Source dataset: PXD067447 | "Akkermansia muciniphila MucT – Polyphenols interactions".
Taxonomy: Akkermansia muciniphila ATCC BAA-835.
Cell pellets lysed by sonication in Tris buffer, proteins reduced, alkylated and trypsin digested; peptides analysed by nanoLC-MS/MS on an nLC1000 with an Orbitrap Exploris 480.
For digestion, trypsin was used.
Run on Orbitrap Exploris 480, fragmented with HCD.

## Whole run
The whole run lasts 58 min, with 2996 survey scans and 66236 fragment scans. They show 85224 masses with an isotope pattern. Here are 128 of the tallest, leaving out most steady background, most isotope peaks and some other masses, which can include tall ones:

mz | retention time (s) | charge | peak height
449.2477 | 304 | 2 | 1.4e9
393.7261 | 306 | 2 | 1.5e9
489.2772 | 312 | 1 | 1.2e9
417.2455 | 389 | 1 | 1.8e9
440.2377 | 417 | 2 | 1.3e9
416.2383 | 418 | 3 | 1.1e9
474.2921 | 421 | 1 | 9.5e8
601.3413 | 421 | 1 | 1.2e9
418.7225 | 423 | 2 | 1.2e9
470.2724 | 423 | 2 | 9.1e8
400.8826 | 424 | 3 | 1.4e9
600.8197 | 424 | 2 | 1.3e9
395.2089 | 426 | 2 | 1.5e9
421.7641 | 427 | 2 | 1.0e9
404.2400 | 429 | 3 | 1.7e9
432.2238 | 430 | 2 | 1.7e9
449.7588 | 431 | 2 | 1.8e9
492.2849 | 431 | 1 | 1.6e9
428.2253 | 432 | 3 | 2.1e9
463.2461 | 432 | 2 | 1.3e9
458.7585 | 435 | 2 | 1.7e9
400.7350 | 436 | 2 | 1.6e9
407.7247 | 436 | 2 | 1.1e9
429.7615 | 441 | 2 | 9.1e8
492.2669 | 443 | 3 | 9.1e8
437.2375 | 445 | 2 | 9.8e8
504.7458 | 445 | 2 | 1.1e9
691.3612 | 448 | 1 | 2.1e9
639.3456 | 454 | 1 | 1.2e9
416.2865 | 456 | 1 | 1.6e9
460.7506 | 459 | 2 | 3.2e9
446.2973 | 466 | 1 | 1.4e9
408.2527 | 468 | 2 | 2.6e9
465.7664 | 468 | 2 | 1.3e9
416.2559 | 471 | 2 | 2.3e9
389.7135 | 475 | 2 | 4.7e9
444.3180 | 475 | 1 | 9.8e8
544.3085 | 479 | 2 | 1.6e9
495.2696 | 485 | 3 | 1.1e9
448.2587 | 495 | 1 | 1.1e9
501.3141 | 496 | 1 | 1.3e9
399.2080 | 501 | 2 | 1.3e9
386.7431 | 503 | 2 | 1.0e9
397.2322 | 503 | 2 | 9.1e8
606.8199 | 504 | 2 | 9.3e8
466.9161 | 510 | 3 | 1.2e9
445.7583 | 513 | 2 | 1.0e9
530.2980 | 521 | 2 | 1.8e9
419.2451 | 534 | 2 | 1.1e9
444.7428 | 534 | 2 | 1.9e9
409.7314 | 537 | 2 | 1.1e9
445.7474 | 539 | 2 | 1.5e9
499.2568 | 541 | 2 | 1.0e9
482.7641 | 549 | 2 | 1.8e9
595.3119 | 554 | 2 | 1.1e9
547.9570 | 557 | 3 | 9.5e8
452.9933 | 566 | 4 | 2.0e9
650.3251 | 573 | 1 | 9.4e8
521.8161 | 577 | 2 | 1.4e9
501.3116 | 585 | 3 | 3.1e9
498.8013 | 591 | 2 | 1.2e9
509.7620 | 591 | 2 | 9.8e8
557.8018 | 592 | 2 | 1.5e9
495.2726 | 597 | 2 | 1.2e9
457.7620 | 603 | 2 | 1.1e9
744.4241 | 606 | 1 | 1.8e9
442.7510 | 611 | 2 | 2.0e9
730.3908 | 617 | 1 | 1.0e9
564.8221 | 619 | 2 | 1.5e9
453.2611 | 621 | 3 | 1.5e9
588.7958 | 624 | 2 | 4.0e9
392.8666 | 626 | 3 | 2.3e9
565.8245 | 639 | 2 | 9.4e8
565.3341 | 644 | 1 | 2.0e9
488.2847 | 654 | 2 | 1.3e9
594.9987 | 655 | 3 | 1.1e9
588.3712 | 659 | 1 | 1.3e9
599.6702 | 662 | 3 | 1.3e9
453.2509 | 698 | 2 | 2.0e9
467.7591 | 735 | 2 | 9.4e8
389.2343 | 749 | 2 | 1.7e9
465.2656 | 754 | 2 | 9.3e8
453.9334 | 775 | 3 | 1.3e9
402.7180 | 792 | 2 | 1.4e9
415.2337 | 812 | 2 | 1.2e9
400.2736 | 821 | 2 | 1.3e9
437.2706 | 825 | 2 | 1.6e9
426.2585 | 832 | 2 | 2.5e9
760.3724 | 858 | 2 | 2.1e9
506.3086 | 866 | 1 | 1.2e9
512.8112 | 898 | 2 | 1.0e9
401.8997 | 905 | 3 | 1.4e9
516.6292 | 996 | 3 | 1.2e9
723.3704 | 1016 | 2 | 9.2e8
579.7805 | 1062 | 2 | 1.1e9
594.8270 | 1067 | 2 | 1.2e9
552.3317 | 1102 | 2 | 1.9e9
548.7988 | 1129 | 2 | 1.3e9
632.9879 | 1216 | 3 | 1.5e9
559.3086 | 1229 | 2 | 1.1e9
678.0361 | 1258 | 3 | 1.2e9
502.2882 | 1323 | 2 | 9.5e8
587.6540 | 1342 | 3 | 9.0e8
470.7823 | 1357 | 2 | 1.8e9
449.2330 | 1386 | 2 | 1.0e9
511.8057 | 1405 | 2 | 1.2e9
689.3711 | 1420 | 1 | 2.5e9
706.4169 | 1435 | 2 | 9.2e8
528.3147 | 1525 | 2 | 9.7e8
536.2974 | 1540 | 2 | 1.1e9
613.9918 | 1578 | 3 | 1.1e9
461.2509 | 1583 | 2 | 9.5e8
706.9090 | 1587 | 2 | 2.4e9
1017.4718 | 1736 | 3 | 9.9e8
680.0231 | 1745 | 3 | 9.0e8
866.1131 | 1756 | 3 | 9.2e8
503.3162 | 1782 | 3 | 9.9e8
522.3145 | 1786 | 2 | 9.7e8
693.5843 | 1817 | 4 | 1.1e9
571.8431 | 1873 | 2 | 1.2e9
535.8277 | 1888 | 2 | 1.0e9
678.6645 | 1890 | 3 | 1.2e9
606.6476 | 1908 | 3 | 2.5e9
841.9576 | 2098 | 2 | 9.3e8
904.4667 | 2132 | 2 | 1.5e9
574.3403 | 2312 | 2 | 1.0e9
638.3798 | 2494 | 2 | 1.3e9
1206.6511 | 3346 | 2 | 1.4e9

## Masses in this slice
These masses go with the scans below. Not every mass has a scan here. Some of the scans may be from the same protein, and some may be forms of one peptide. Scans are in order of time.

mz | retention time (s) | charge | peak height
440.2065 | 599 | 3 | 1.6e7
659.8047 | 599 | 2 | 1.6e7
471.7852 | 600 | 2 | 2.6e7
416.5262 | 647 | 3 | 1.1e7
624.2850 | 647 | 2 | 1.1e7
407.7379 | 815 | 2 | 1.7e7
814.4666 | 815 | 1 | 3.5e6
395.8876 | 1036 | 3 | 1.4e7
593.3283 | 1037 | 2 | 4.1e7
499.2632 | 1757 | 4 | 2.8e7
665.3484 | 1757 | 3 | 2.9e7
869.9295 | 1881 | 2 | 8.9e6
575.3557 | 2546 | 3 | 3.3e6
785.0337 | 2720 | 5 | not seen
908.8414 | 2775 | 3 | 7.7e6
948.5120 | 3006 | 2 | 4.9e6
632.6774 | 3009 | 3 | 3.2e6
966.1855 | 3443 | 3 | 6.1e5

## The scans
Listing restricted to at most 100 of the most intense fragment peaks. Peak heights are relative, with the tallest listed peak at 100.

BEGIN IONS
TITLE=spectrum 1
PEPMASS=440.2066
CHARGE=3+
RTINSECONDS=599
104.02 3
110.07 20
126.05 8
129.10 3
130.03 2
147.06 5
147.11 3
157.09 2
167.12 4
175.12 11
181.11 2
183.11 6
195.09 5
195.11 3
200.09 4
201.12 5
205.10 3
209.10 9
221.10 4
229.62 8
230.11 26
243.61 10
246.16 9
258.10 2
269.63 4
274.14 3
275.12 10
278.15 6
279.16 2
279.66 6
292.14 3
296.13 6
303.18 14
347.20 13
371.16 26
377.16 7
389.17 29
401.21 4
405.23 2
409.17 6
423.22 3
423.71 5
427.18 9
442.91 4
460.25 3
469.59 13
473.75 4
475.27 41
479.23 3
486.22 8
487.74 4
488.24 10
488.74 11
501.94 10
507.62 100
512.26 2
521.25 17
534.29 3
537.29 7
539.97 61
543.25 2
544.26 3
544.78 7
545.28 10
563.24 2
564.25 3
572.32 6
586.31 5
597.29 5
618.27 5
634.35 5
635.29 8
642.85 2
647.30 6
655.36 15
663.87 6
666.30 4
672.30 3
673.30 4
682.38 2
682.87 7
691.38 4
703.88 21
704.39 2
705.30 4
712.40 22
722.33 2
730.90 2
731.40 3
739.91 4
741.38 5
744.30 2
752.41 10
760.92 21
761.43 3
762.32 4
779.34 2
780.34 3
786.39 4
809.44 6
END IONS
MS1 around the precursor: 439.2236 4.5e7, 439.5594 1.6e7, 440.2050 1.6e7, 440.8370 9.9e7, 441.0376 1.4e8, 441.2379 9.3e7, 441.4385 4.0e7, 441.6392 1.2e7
Matches:
1. AHSMLGSNC[Propionamide]TAR (prob. 0.90)
Fragment ions: 175.12: y1; 246.16: y2; 347.20: y3; 521.25: y4; 635.29: y5; 722.33: y6; 209.10: b2; 296.13: b3; 427.18: b4; 597.29: b6; 618.27: y5-NH3; 705.30: y6-NH3; 762.32: y7-NH3; 409.17: b4-H2O; 666.30: b7-H2O; 780.34: b8-H2O; 181.11: a2; 110.07: Imm-H

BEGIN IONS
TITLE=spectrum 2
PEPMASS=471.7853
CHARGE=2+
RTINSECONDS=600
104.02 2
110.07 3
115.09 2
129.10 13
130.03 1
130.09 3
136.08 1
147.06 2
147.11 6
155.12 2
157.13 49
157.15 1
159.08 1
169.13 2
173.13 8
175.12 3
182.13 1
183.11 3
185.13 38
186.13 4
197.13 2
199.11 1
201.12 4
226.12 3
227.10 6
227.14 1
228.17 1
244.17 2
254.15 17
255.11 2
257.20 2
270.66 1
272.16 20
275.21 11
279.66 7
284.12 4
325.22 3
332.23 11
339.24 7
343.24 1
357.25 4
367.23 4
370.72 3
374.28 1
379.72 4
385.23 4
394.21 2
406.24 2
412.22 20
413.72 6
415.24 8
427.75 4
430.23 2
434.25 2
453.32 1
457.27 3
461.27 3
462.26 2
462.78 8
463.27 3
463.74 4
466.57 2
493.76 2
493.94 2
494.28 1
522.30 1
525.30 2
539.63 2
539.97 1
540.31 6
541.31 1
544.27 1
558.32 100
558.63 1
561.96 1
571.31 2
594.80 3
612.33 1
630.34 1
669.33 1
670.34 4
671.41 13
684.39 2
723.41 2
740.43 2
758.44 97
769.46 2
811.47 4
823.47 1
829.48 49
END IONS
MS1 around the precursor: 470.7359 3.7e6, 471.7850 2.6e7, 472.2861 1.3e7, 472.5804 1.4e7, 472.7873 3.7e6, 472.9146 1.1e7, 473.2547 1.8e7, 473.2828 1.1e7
Matches:
1. LASLPEGKK (prob. 0.99)
Fragment ions: 147.11: y1; 275.21: y2; 332.23: y3; 461.27: y4; 558.32: y5; 279.66: y5++; 671.41: y6; 758.44: y7; 379.72: y7++; 829.48: y8; 415.24: y8++; 185.13: b2; 272.16: b3; 129.10: y1-H2O; 130.09: y1-NH3; 257.20: y2-H2O; 540.31: y5-H2O; 270.66: y5-H2O++; 740.43: y7-H2O; 370.72: y7-H2O++; 811.47: y8-H2O; 406.24: y8-H2O++; 254.15: b3-H2O; 367.23: b4-H2O; 157.13: a2; 244.17: a3; 462.78: precursor-H2O++; 463.27: precursor-NH3++; 159.08: internal-AS; 173.13: internal-SL-CO; 183.11: internal-SL-H2O; 199.11: internal-PE-CO; 201.12: internal-SL; 227.10: internal-PE; 284.12: internal-PEG; 412.22: internal-PEGK

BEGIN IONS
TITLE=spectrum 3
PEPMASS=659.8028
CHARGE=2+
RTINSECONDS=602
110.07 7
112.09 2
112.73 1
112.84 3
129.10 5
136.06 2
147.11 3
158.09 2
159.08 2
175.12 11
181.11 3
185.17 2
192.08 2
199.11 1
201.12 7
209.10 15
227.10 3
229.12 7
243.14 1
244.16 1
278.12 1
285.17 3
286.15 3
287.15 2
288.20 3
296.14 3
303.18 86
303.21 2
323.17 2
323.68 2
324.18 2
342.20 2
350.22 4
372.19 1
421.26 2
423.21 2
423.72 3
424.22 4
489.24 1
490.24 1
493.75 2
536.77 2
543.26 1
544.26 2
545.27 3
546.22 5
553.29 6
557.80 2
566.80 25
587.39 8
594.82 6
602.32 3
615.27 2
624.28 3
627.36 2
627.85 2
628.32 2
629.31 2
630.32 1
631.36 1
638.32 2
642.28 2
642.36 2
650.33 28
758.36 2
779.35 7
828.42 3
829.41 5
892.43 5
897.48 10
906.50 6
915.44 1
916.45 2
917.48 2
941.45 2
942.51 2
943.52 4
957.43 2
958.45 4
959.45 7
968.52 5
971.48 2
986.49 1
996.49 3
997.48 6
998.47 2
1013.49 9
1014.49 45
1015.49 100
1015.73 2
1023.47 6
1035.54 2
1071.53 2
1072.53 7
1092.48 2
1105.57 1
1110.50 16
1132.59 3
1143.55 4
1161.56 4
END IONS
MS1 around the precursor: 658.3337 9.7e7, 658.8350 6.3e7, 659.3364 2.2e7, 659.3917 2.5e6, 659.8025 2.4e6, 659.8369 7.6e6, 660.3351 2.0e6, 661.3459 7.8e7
Matches:
1. AHSMLGSNC[Propionamide]TAR (prob. 0.35)
Fragment ions: 175.12: y1; 779.35: y7; 892.43: y8; 1023.47: y9; 1110.50: y10; 209.10: b2; 296.14: b3; 158.09: y1-NH3; 278.12: b3-H2O; 181.11: a2; 110.07: Imm-H; 112.09: Imm-R-NH3

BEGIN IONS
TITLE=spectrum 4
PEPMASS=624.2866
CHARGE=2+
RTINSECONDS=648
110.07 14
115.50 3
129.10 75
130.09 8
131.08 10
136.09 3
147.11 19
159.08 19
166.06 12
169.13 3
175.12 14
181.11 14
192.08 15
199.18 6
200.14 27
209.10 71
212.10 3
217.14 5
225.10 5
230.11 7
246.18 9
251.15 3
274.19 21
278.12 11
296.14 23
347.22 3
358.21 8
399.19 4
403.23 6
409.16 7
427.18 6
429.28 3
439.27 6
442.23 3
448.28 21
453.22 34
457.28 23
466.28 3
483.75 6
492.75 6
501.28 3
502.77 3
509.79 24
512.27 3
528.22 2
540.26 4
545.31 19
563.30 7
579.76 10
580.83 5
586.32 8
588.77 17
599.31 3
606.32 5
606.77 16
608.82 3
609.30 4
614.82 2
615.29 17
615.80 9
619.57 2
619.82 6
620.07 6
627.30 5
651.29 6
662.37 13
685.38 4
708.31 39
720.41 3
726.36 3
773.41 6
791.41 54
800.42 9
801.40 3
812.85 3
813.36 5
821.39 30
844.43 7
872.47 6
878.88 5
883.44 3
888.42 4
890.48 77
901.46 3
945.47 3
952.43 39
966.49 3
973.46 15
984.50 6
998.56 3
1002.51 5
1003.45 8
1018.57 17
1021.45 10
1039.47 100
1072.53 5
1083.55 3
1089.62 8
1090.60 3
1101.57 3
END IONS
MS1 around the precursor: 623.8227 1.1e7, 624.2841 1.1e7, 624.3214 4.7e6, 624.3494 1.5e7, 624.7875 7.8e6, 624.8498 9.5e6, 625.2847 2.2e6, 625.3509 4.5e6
Compared with scan 1, this peptide measures about 71.04 Da lighter. Recurring here: that scan's b2, b3, b4 and y1. Moved by the same mass: that scan's y6 to 651.29.
Matches:
1. AHSMLGSNCTAR (prob. 0.99)
Fragment ions: 175.12: y1; 651.29: y6; 708.31: y7; 821.39: y8; 952.43: y9; 1039.47: y10; 588.77: y11++; 209.10: b2; 296.14: b3; 427.18: b4; 540.26: b5; 1021.45: y10-H2O; 579.76: y11-H2O++; 278.12: b3-H2O; 409.16: b4-H2O; 528.22: b11-H2O++; 181.11: a2; 512.27: a5; 110.07: Imm-H
Probably mixed in: SAAKVEVDTTVK, charge 2, m/z 624.34; its peaks: 147.11: y1; 159.08: b2; 230.11: b3; 246.18: y2; 358.21: b4; 448.28: y4; 457.28: b5; 563.30: y5; 586.32: b6; 662.37: y6; 685.38: b7; 791.41: y7; 800.42: b8; 890.48: y8; 901.46: b9; 1002.51: b10; 1018.57: y9; 1089.62: y10; 1101.57: b11

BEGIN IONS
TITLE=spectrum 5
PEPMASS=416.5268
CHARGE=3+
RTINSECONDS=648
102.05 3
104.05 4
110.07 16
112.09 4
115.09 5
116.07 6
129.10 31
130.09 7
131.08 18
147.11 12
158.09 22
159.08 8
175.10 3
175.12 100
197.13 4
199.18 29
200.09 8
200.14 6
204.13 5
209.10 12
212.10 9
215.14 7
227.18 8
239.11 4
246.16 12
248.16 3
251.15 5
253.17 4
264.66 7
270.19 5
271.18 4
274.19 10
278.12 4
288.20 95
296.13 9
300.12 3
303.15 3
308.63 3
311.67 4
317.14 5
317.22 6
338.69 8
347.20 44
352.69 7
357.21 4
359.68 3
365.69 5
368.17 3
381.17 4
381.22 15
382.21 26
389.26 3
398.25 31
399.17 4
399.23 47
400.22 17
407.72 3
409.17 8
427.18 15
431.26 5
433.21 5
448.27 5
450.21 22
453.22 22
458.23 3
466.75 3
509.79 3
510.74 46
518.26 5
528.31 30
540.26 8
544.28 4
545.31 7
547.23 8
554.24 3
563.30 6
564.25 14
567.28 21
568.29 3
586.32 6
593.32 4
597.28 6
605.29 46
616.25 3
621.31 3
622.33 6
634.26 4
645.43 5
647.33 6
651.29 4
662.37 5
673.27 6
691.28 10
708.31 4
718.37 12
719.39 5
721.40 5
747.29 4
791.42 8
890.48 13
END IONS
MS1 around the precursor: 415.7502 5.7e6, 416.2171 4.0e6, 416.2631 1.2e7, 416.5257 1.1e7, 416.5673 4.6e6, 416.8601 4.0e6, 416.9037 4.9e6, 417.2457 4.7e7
Same neutral mass as scan 4, at another charge and at about the same time. The peaks in common include that scan's b2, b3, b4, b5, y1, y6 and y7.
Matches:
1. AHSMLGSNCTAR (prob. 0.99)
Fragment ions: 175.12: y1; 246.16: y2; 347.20: y3; 450.21: y4; 564.25: y5; 651.29: y6; 708.31: y7; 209.10: b2; 296.13: b3; 427.18: b4; 540.26: b5; 597.28: b6; 158.09: y1-NH3; 547.23: y5-NH3; 634.26: y6-NH3; 691.28: y7-NH3; 278.12: b3-H2O; 409.17: b4-H2O; 104.05: Imm-M; 110.07: Imm-H; 112.09: Imm-R-NH3
Probably mixed in: SAAKVEVDTTVK, charge 3, m/z 416.57; its peaks: 147.11: y1; 159.08: b2; 448.27: y4; 563.30: y5; 586.32: b6; 662.37: y6; 791.42: y7; 890.48: y8

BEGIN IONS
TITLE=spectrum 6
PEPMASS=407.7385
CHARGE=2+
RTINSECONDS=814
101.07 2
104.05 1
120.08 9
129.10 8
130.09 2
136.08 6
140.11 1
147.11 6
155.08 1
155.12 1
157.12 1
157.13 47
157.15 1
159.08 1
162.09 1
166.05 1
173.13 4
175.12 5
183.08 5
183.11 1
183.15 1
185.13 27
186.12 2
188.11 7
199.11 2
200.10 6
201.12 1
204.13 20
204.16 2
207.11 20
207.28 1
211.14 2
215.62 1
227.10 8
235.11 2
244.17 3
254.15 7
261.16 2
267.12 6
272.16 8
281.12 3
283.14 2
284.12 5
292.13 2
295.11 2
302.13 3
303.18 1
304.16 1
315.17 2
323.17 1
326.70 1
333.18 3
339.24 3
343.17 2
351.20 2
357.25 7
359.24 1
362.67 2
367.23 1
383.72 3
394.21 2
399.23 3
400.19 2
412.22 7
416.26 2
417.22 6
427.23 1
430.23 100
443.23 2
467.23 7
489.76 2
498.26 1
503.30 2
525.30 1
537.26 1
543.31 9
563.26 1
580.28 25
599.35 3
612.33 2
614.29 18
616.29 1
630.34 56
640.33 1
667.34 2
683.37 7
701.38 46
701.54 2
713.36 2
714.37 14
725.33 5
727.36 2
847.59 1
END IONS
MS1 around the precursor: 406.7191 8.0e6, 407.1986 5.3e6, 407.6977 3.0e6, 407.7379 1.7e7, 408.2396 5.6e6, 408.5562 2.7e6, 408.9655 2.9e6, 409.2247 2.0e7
Relative to scan 2, the neutral mass is about 128.09 Da lighter. The peaks in common include scan 2's b2, b3 and y1. Shifted by that mass, divided by the ion's charge: that scan's y3 to 204.13 (y2 here), y4 to 333.18 (y3 here), y5 to 430.23 (y4 here), y5++ to 215.62 (y4++ here), y6 to 543.31 (y5 here).
Matches:
1. LASLPEGK (prob. 0.99)
Fragment ions: 147.11: y1; 204.13: y2; 333.18: y3; 430.23: y4; 215.62: y4++; 543.31: y5; 630.34: y6; 701.38: y7; 185.13: b2; 272.16: b3; 129.10: y1-H2O; 130.09: y1-NH3; 186.12: y2-H2O; 315.17: y3-H2O; 412.22: y4-H2O; 525.30: y5-H2O; 612.33: y6-H2O; 683.37: y7-H2O; 254.15: b3-H2O; 367.23: b4-H2O; 157.13: a2; 244.17: a3; 159.08: internal-AS; 173.13: internal-SL-CO; 183.11: internal-SL-H2O; 183.15: internal-LP-CO; 199.11: internal-PE-CO; 201.12: internal-SL; 211.14: internal-LP; 227.10: internal-PE; 284.12: internal-PEG

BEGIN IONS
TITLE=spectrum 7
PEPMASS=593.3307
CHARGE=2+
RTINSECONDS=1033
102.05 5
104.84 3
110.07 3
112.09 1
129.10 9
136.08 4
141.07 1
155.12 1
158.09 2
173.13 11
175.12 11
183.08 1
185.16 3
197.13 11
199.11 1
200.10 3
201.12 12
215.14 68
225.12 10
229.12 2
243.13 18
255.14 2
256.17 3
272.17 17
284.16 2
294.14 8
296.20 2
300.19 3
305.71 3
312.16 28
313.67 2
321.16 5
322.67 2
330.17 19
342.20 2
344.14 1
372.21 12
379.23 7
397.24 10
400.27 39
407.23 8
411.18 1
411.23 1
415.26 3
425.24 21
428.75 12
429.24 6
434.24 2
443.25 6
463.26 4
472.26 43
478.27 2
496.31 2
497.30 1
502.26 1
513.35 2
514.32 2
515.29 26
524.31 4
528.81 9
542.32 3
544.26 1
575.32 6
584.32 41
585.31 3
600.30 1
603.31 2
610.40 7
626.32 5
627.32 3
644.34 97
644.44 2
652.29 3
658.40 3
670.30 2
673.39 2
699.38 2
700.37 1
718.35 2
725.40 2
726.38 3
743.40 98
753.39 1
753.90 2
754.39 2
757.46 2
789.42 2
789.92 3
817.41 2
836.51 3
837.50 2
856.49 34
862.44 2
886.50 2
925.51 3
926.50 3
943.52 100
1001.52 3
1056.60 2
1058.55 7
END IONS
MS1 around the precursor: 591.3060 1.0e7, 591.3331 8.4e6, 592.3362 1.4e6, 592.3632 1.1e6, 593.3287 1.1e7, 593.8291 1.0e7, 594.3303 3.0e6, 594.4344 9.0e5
Matches:
1. ELSLVEDKPR (prob. 0.99)
Fragment ions: 175.12: y1; 272.17: y2; 400.27: y3; 515.29: y4; 644.34: y5; 322.67: y5++; 743.40: y6; 372.21: y6++; 856.49: y7; 428.75: y7++; 943.52: y8; 472.26: y8++; 1056.60: y9; 528.81: y9++; 243.13: b2; 330.17: b3; 443.25: b4; 542.32: b5; 158.09: y1-NH3; 626.32: y5-H2O; 313.67: y5-H2O++; 725.40: y6-H2O; 726.38: y6-NH3; 925.51: y8-H2O; 926.50: y8-NH3; 463.26: y8-H2O++; 225.12: b2-H2O; 312.16: b3-H2O; 425.24: b4-H2O; 524.31: b5-H2O; 102.05: a1; 215.14: a2; 415.26: a4; 514.32: a5; 584.32: precursor-H2O++; 173.13: internal-LS-CO; 201.12: internal-LS; 229.12: internal-VE; 300.19: internal-SLV; 342.20: internal-LVE; 344.14: internal-VED; 112.09: Imm-R-NH3

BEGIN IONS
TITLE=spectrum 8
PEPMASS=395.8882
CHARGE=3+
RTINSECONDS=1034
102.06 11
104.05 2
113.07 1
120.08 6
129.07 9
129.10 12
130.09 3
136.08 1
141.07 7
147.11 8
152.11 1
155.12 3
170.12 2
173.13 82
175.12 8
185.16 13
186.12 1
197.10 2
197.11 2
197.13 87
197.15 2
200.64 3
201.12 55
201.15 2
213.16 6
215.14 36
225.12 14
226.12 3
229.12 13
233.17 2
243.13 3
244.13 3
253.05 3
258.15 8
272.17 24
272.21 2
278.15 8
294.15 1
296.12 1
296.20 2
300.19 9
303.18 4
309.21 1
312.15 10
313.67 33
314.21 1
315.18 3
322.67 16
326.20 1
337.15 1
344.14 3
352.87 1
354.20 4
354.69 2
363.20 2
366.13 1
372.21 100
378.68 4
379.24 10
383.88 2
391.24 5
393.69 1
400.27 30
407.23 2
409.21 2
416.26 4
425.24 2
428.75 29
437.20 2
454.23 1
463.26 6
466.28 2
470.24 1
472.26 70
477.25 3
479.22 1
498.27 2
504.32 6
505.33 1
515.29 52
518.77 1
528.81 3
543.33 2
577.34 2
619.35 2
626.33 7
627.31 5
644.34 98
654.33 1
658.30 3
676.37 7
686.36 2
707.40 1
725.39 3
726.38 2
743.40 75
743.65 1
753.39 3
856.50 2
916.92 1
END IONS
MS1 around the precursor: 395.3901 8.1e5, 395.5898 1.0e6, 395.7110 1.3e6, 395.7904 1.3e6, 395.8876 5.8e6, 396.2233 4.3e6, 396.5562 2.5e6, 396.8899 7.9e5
The same neutral mass as scan 7, in a different charge state and at about the same time. Recurring here: that scan's y4, y5, y5++, y6, y6++, y7++, y8++ and y9++.
Matches:
1. ELSLVEDKPR (prob. 0.99)
Fragment ions: 175.12: y1; 272.17: y2; 400.27: y3; 200.64: y3++; 515.29: y4; 258.15: y4++; 644.34: y5; 322.67: y5++; 743.40: y6; 372.21: y6++; 428.75: y7++; 472.26: y8++; 315.18: y8+++; 528.81: y9++; 352.87: y9+++; 243.13: b2; 498.27: y4-NH3; 626.33: y5-H2O; 627.31: y5-NH3; 313.67: y5-H2O++; 725.39: y6-H2O; 726.38: y6-NH3; 363.20: y6-H2O++; 463.26: y8-H2O++; 225.12: b2-H2O; 312.15: b3-H2O; 425.24: b4-H2O; 102.06: a1; 215.14: a2; 173.13: internal-LS-CO; 185.16: internal-LV-CO; 201.12: internal-LS; 213.16: internal-LV; 229.12: internal-VE; 244.13: internal-DK; 296.20: internal-LSL-H2O; 300.19: internal-SLV; 314.21: internal-LSL; 344.14: internal-VED

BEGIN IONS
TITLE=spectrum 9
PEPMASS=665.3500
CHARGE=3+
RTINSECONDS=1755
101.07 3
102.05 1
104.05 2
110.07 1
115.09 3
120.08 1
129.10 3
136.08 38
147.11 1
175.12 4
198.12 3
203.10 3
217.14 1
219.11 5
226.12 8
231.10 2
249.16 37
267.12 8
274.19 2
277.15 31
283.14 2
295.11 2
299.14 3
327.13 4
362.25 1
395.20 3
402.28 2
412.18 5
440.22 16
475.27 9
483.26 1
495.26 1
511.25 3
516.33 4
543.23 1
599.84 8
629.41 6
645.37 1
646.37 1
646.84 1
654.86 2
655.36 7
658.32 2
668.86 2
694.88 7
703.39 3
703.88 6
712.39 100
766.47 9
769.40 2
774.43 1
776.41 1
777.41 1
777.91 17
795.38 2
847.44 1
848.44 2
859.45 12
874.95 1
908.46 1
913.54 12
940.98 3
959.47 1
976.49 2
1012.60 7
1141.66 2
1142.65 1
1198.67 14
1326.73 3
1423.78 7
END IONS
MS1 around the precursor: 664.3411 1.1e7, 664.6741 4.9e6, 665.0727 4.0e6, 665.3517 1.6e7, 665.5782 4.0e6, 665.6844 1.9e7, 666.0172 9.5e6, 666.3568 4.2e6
Matches:
1. LYYMPQGEVFHLNKVR (prob. 0.99)
Fragment ions: 175.12: y1; 274.19: y2; 402.28: y3; 516.33: y4; 629.41: y5; 766.47: y6; 913.54: y7; 1012.60: y8; 1198.67: y10; 599.84: y10++; 1326.73: y11; 1423.78: y12; 712.39: y12++; 777.91: y13++; 859.45: y14++; 940.98: y15++; 277.15: b2; 440.22: b3; 654.86: y11-H2O++; 655.36: y11-NH3++; 703.39: y12-H2O++; 703.88: y12-NH3++; 769.40: y13-NH3++; 249.16: a2; 198.12: internal-PQ-CO; 226.12: internal-PQ; 267.12: internal-YM-CO; 283.14: internal-PQG; 295.11: internal-YM; 299.14: internal-YY-CO; 327.13: internal-YY; 412.18: internal-PQGE; 511.25: internal-PQGEV; 658.32: internal-PQGEVF; 101.07: Imm-Q; 102.05: Imm-E; 104.05: Imm-M; 110.07: Imm-H; 120.08: Imm-F; 136.08: Imm-Y

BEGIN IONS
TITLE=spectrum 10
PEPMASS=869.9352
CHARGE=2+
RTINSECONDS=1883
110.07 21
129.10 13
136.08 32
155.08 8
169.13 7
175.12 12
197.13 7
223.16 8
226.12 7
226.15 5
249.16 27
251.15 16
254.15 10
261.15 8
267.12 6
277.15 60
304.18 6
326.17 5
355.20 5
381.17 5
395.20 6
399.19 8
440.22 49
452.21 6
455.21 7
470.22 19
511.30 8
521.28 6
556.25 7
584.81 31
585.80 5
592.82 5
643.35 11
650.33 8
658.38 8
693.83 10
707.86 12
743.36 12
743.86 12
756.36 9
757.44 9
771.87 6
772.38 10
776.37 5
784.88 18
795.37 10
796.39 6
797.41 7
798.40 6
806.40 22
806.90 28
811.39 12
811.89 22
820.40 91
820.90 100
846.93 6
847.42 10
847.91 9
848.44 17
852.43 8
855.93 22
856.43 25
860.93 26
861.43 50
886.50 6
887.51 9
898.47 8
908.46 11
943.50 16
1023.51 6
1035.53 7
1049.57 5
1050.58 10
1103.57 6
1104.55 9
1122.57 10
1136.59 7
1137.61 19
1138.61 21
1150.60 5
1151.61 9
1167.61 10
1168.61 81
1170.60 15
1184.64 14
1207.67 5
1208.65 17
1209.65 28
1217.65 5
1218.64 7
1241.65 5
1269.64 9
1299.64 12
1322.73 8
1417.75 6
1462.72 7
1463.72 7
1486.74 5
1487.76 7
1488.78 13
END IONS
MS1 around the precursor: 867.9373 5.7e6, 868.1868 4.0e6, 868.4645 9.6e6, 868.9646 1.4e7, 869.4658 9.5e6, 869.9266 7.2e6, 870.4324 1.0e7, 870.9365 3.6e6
Against scan 9, this peptide measures about 255.17 Da lighter. Recurring here: scan 9's b2 and b3. Moved by the same mass: that scan's y4 to 261.15 (y2 here), y6 to 511.30 (y4 here), y7 to 658.38 (y5 here), y8 to 757.44 (y6 here), y10 to 943.50 (y8 here).
Matches:
1. LYYMPQGEVFHLNK (prob. 0.99)
Fragment ions: 261.15: y2; 511.30: y4; 658.38: y5; 757.44: y6; 943.50: y8; 1168.61: y10; 584.81: y10++; 1299.64: y11; 650.33: y11++; 1462.72: y12; 277.15: b2; 440.22: b3; 129.10: y1-H2O; 1150.60: y10-H2O; 1151.61: y10-NH3; 249.16: a2; 860.93: precursor-H2O++; 861.43: precursor-NH3++; 110.07: Imm-H; 136.08: Imm-Y; 1463.72: y12 isotope

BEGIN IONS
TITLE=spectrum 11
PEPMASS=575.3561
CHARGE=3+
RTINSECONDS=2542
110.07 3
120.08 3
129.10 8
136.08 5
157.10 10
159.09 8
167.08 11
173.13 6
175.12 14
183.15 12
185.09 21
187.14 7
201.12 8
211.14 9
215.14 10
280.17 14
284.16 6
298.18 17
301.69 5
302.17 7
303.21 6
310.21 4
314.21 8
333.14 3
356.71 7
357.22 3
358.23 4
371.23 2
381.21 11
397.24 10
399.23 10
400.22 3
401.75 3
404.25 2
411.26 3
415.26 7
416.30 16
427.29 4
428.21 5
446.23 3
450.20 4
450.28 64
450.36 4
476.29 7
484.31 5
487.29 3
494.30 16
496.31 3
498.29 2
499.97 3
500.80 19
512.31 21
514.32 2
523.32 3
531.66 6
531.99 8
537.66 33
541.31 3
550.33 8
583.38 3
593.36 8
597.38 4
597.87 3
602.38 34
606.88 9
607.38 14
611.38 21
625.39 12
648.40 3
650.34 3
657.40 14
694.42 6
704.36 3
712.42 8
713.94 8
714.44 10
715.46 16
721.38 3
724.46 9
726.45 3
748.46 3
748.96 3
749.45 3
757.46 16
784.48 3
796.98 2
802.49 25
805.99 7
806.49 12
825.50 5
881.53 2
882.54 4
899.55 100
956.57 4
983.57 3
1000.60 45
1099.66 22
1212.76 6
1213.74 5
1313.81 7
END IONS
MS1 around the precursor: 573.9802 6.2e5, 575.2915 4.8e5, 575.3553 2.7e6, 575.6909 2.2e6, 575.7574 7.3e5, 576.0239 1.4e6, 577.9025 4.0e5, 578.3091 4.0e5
Matches:
1. IPSLTLVTPSLWLKR (prob. 0.99)
Fragment ions: 175.12: y1; 303.21: y2; 416.30: y3; 602.38: y4; 301.69: y4++; 715.46: y5; 358.23: y5++; 802.49: y6; 401.75: y6++; 899.55: y7; 450.28: y7++; 1000.60: y8; 500.80: y8++; 1099.66: y9; 550.33: y9++; 1212.76: y10; 606.88: y10++; 1313.81: y11; 657.40: y11++; 713.94: y12++; 757.46: y13++; 805.99: y14++; 537.66: y14+++; 211.14: b2; 298.18: b3; 411.26: b4; 512.31: b5; 625.39: b6; 724.46: b7; 825.50: b8; 784.48: y6-H2O; 881.53: y7-H2O; 983.57: y8-NH3; 597.87: y10-H2O++; 648.40: y11-H2O++; 748.46: y13-H2O++; 796.98: y14-H2O++; 280.17: b3-H2O; 494.30: b5-H2O; 607.38: b6-H2O; 183.15: a2; 484.31: a5; 157.10: internal-PS-CO; 167.08: internal-PS-H2O; 173.13: internal-SL-CO; 185.09: internal-PS; 187.14: internal-LT-CO; 201.12: internal-SL; 215.14: internal-LT; 284.16: internal-SLT-H2O; 302.17: internal-SLT; 314.21: internal-TLV; 399.23: internal-PSLT; 415.26: internal-SLTL; 611.38: internal-PSLTLV; 159.09: Imm-W; 714.44: y12++ isotope; 748.96: y13-H2O++ isotope; 806.49: y14++ isotope

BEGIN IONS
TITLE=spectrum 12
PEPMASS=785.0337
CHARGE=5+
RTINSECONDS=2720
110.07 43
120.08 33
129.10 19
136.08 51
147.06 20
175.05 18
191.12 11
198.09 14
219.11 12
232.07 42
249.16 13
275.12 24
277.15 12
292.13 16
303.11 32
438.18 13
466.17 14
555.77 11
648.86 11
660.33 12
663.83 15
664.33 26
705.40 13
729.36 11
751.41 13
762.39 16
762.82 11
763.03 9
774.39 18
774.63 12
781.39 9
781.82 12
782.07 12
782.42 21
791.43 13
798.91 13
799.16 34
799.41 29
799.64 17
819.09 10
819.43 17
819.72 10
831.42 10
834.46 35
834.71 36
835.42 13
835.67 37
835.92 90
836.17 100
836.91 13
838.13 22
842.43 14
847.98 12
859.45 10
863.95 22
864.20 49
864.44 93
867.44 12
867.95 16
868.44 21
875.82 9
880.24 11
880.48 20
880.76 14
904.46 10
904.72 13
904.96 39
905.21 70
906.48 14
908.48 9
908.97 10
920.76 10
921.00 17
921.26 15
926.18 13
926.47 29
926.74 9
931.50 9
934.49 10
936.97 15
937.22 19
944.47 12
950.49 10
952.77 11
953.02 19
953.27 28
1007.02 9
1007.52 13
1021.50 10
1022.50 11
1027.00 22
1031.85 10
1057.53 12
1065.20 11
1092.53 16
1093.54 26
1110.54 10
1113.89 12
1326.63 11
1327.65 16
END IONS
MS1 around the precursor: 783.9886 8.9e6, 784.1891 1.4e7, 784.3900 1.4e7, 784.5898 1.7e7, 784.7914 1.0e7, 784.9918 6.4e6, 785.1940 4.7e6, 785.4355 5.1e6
Matches: no peptide assigned
A peptide near this m/z would explain some peaks: ACGAYLFVDMAHIAGLVAGGQHPNPVPHADFVSSTTHK, charge 5, m/z 783.99; its peaks: 175.05: b2; 232.07: b3; 303.11: b4; 466.17: b5; 660.33: y6; 1021.50: y9; 1092.53: y10

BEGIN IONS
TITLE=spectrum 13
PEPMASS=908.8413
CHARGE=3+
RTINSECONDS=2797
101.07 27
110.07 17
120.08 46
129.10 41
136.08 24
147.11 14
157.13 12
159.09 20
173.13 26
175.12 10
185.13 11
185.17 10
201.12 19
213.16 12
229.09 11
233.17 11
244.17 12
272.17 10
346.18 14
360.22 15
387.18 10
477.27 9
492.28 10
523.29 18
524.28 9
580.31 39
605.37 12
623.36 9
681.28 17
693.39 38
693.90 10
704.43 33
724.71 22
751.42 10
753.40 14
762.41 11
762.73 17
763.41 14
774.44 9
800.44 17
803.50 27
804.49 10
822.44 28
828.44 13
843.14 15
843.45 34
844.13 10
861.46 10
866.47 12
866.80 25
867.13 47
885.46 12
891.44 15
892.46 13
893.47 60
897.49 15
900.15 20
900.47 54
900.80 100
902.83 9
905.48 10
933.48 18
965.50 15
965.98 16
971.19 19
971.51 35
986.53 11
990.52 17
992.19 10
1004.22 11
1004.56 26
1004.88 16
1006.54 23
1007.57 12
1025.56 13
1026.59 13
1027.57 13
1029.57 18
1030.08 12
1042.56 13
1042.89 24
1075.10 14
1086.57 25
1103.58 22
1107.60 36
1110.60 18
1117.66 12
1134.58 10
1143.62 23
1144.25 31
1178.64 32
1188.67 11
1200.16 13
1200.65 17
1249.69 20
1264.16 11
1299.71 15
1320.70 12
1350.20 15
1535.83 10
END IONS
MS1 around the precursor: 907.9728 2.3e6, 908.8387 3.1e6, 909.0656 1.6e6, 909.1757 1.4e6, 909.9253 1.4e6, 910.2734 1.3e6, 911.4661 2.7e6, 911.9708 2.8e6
Matches:
1. KYTVLVVGSGLAGASAAATLAELGYNVK as its M+1 isotope (prob. 0.90)
Fragment ions: 147.11: y1; 360.22: y3; 523.29: y4; 580.31: y5; 693.39: y6; 822.44: y7; 893.47: y8; 1006.54: y9; 1107.60: y10; 1178.64: y11; 1249.69: y12; 1320.70: y13; 1535.83: y16; 492.28: b4; 605.37: b5; 704.43: b6; 803.50: b7; 1117.66: b11; 623.36: b13++; 129.10: y1-H2O; 800.44: b18-NH3++; 902.83: precursor-NH3+++; 477.27: internal-YTVL; 136.08: Imm-Y

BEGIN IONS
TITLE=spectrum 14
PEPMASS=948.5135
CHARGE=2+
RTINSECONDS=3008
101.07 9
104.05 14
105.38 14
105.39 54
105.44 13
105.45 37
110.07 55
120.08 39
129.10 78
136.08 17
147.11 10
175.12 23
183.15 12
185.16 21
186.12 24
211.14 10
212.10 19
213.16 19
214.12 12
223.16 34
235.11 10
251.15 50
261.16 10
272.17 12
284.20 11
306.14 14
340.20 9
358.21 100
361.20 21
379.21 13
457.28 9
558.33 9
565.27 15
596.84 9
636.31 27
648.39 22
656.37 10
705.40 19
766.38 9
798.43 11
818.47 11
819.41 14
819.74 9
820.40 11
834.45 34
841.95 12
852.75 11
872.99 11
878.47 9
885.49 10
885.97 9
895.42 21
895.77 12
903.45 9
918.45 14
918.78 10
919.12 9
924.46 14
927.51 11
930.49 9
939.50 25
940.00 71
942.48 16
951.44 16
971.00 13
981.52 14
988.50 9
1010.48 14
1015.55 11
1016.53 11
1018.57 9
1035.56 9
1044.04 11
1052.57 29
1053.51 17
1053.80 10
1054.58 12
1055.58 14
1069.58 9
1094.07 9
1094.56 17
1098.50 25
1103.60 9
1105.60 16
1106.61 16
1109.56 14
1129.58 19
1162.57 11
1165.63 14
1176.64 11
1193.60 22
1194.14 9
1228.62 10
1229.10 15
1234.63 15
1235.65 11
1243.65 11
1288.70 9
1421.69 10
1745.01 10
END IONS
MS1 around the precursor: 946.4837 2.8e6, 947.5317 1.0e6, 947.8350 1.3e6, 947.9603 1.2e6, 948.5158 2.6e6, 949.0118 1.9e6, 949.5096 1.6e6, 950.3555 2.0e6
Matches:
1. NVSGGGELLAYFFRLPR (prob. 0.90)
Fragment ions: 175.12: y1; 272.17: y2; 1069.58: y8; 648.39: y10++; 798.43: y14++; 841.95: y15++; 214.12: b2; 818.47: y6-NH3; 981.52: y7-NH3; 1052.57: y8-NH3; 1165.63: y9-NH3; 186.12: a2; 939.50: precursor-H2O++; 940.00: precursor-NH3++; 120.08: Imm-F; 136.08: Imm-Y

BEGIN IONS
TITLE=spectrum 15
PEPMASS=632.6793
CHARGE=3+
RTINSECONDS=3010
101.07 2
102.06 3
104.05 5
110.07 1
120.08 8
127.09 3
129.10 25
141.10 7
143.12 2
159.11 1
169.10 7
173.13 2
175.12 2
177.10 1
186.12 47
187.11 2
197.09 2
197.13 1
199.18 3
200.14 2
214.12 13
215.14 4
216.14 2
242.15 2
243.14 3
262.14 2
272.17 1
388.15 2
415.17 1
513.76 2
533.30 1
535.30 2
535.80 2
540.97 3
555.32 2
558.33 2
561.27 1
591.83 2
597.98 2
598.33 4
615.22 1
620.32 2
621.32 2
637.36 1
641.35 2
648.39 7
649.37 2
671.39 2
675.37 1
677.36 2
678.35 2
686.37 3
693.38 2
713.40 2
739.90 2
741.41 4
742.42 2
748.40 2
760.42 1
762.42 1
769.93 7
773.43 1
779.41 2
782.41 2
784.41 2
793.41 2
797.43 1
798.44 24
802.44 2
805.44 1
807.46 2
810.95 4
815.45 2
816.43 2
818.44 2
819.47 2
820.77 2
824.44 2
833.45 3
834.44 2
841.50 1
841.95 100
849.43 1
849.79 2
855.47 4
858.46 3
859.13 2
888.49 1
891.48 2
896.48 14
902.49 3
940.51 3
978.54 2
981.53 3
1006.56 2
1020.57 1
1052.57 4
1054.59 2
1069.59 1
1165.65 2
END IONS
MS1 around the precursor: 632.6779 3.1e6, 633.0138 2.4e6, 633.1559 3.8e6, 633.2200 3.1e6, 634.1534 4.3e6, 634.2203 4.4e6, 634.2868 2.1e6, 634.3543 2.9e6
The same neutral mass as scan 14, in a different charge state and at about the same time. The peaks in common include scan 14's b2, y1, y2, y8, y10++, y14++ and y15++.
Matches:
1. NVSGGGELLAYFFRLPR (prob. 0.99)
Fragment ions: 175.12: y1; 272.17: y2; 1069.59: y8; 535.30: y8++; 591.83: y9++; 648.39: y10++; 741.41: y12++; 769.93: y13++; 798.44: y14++; 841.95: y15++; 891.48: y16++; 214.12: b2; 671.39: y5-NH3; 981.53: y7-NH3; 1052.57: y8-NH3; 1165.65: y9-NH3; 833.45: y15-NH3++; 197.09: b2-NH3; 186.12: a2; 159.11: internal-VS-CO; 169.10: internal-VS-H2O; 187.11: internal-VS; 215.14: internal-EL-CO; 243.14: internal-EL; 102.06: Imm-E; 120.08: Imm-F; 535.80: y8++ isotope

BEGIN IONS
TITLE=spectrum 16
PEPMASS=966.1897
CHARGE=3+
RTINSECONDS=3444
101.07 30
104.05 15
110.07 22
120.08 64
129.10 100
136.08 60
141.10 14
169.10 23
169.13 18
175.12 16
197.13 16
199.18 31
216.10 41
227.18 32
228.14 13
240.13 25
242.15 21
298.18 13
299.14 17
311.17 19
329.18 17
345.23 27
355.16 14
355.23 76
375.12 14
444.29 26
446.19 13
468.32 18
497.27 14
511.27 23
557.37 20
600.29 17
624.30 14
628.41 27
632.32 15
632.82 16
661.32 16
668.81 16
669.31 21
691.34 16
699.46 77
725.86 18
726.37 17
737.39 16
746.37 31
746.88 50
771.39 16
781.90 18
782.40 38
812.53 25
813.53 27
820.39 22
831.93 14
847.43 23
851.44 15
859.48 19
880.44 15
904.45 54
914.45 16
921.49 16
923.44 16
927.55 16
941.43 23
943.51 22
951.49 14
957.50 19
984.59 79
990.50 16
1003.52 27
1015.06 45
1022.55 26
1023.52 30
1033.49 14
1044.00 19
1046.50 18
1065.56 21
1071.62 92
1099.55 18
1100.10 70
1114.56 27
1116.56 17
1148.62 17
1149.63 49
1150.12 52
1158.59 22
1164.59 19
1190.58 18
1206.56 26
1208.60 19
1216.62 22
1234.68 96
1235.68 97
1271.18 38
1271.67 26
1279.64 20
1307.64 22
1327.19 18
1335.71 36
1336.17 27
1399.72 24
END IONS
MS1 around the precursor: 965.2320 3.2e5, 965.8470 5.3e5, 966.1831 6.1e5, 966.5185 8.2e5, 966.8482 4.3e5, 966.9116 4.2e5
Matches: no confident match
A peptide near this m/z would explain some peaks: IIQIQADQHTDIDAVYSGDIAAIVGLR, charge 3, m/z 965.85; its peaks: 175.12: y1; 227.18: b2; 345.23: y3; 355.23: b3; 444.29: y4; 468.32: b4; 557.37: y5; 628.41: y6; 812.53: y8; 984.59: y10; 1071.62: y11; 1234.68: y12

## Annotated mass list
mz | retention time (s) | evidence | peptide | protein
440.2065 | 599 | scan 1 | AHSMLGSNC[Propionamide]TAR | HlyD family efflux transporter periplasmic adaptor subunit (B2UMZ2)
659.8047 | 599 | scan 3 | AHSMLGSNC[Propionamide]TAR (only a guess) | HlyD family efflux transporter periplasmic adaptor subunit (B2UMZ2), if the peptide is right
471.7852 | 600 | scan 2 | LASLPEGKK | HlyD family efflux transporter periplasmic adaptor subunit (B2UMZ2)
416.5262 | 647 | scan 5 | AHSMLGSNCTAR | HlyD family efflux transporter periplasmic adaptor subunit (B2UMZ2)
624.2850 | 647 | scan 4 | AHSMLGSNCTAR | HlyD family efflux transporter periplasmic adaptor subunit (B2UMZ2)
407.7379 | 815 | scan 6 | LASLPEGK | HlyD family efflux transporter periplasmic adaptor subunit (B2UMZ2)
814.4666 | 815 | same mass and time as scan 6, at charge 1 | LASLPEGK | HlyD family efflux transporter periplasmic adaptor subunit (B2UMZ2)
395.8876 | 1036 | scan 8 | ELSLVEDKPR | HlyD family efflux transporter periplasmic adaptor subunit (B2UMZ2)
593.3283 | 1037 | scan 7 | ELSLVEDKPR | HlyD family efflux transporter periplasmic adaptor subunit (B2UMZ2)
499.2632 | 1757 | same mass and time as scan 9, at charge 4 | LYYMPQGEVFHLNKVR | HlyD family efflux transporter periplasmic adaptor subunit (B2UMZ2)
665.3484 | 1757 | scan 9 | LYYMPQGEVFHLNKVR | HlyD family efflux transporter periplasmic adaptor subunit (B2UMZ2)
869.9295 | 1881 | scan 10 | LYYMPQGEVFHLNK | HlyD family efflux transporter periplasmic adaptor subunit (B2UMZ2)
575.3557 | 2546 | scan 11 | IPSLTLVTPSLWLKR | Glycosyl transferase group 1 (B2UQ60)
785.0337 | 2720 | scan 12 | unlabelled | -
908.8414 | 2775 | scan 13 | KYTVLVVGSGLAGASAAATLAELGYNVK as its M+1 isotope | succinate dehydrogenase (B2UQS9)
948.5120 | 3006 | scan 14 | NVSGGGELLAYFFRLPR | HlyD family efflux transporter periplasmic adaptor subunit (B2UMZ2)
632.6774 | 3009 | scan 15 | NVSGGGELLAYFFRLPR | HlyD family efflux transporter periplasmic adaptor subunit (B2UMZ2)
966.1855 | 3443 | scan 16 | unlabelled | -

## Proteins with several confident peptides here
- Scans 1, 2, 4, 5, 6, 7, 8, 9, 10, 14 and 15: 7 peptides of HlyD family efflux transporter periplasmic adaptor subunit (Amuc_0359, B2UMZ2). These scans cover residues 177-186, 280-296 and 302-338 of its 368 residues. Scan 3 may belong here too.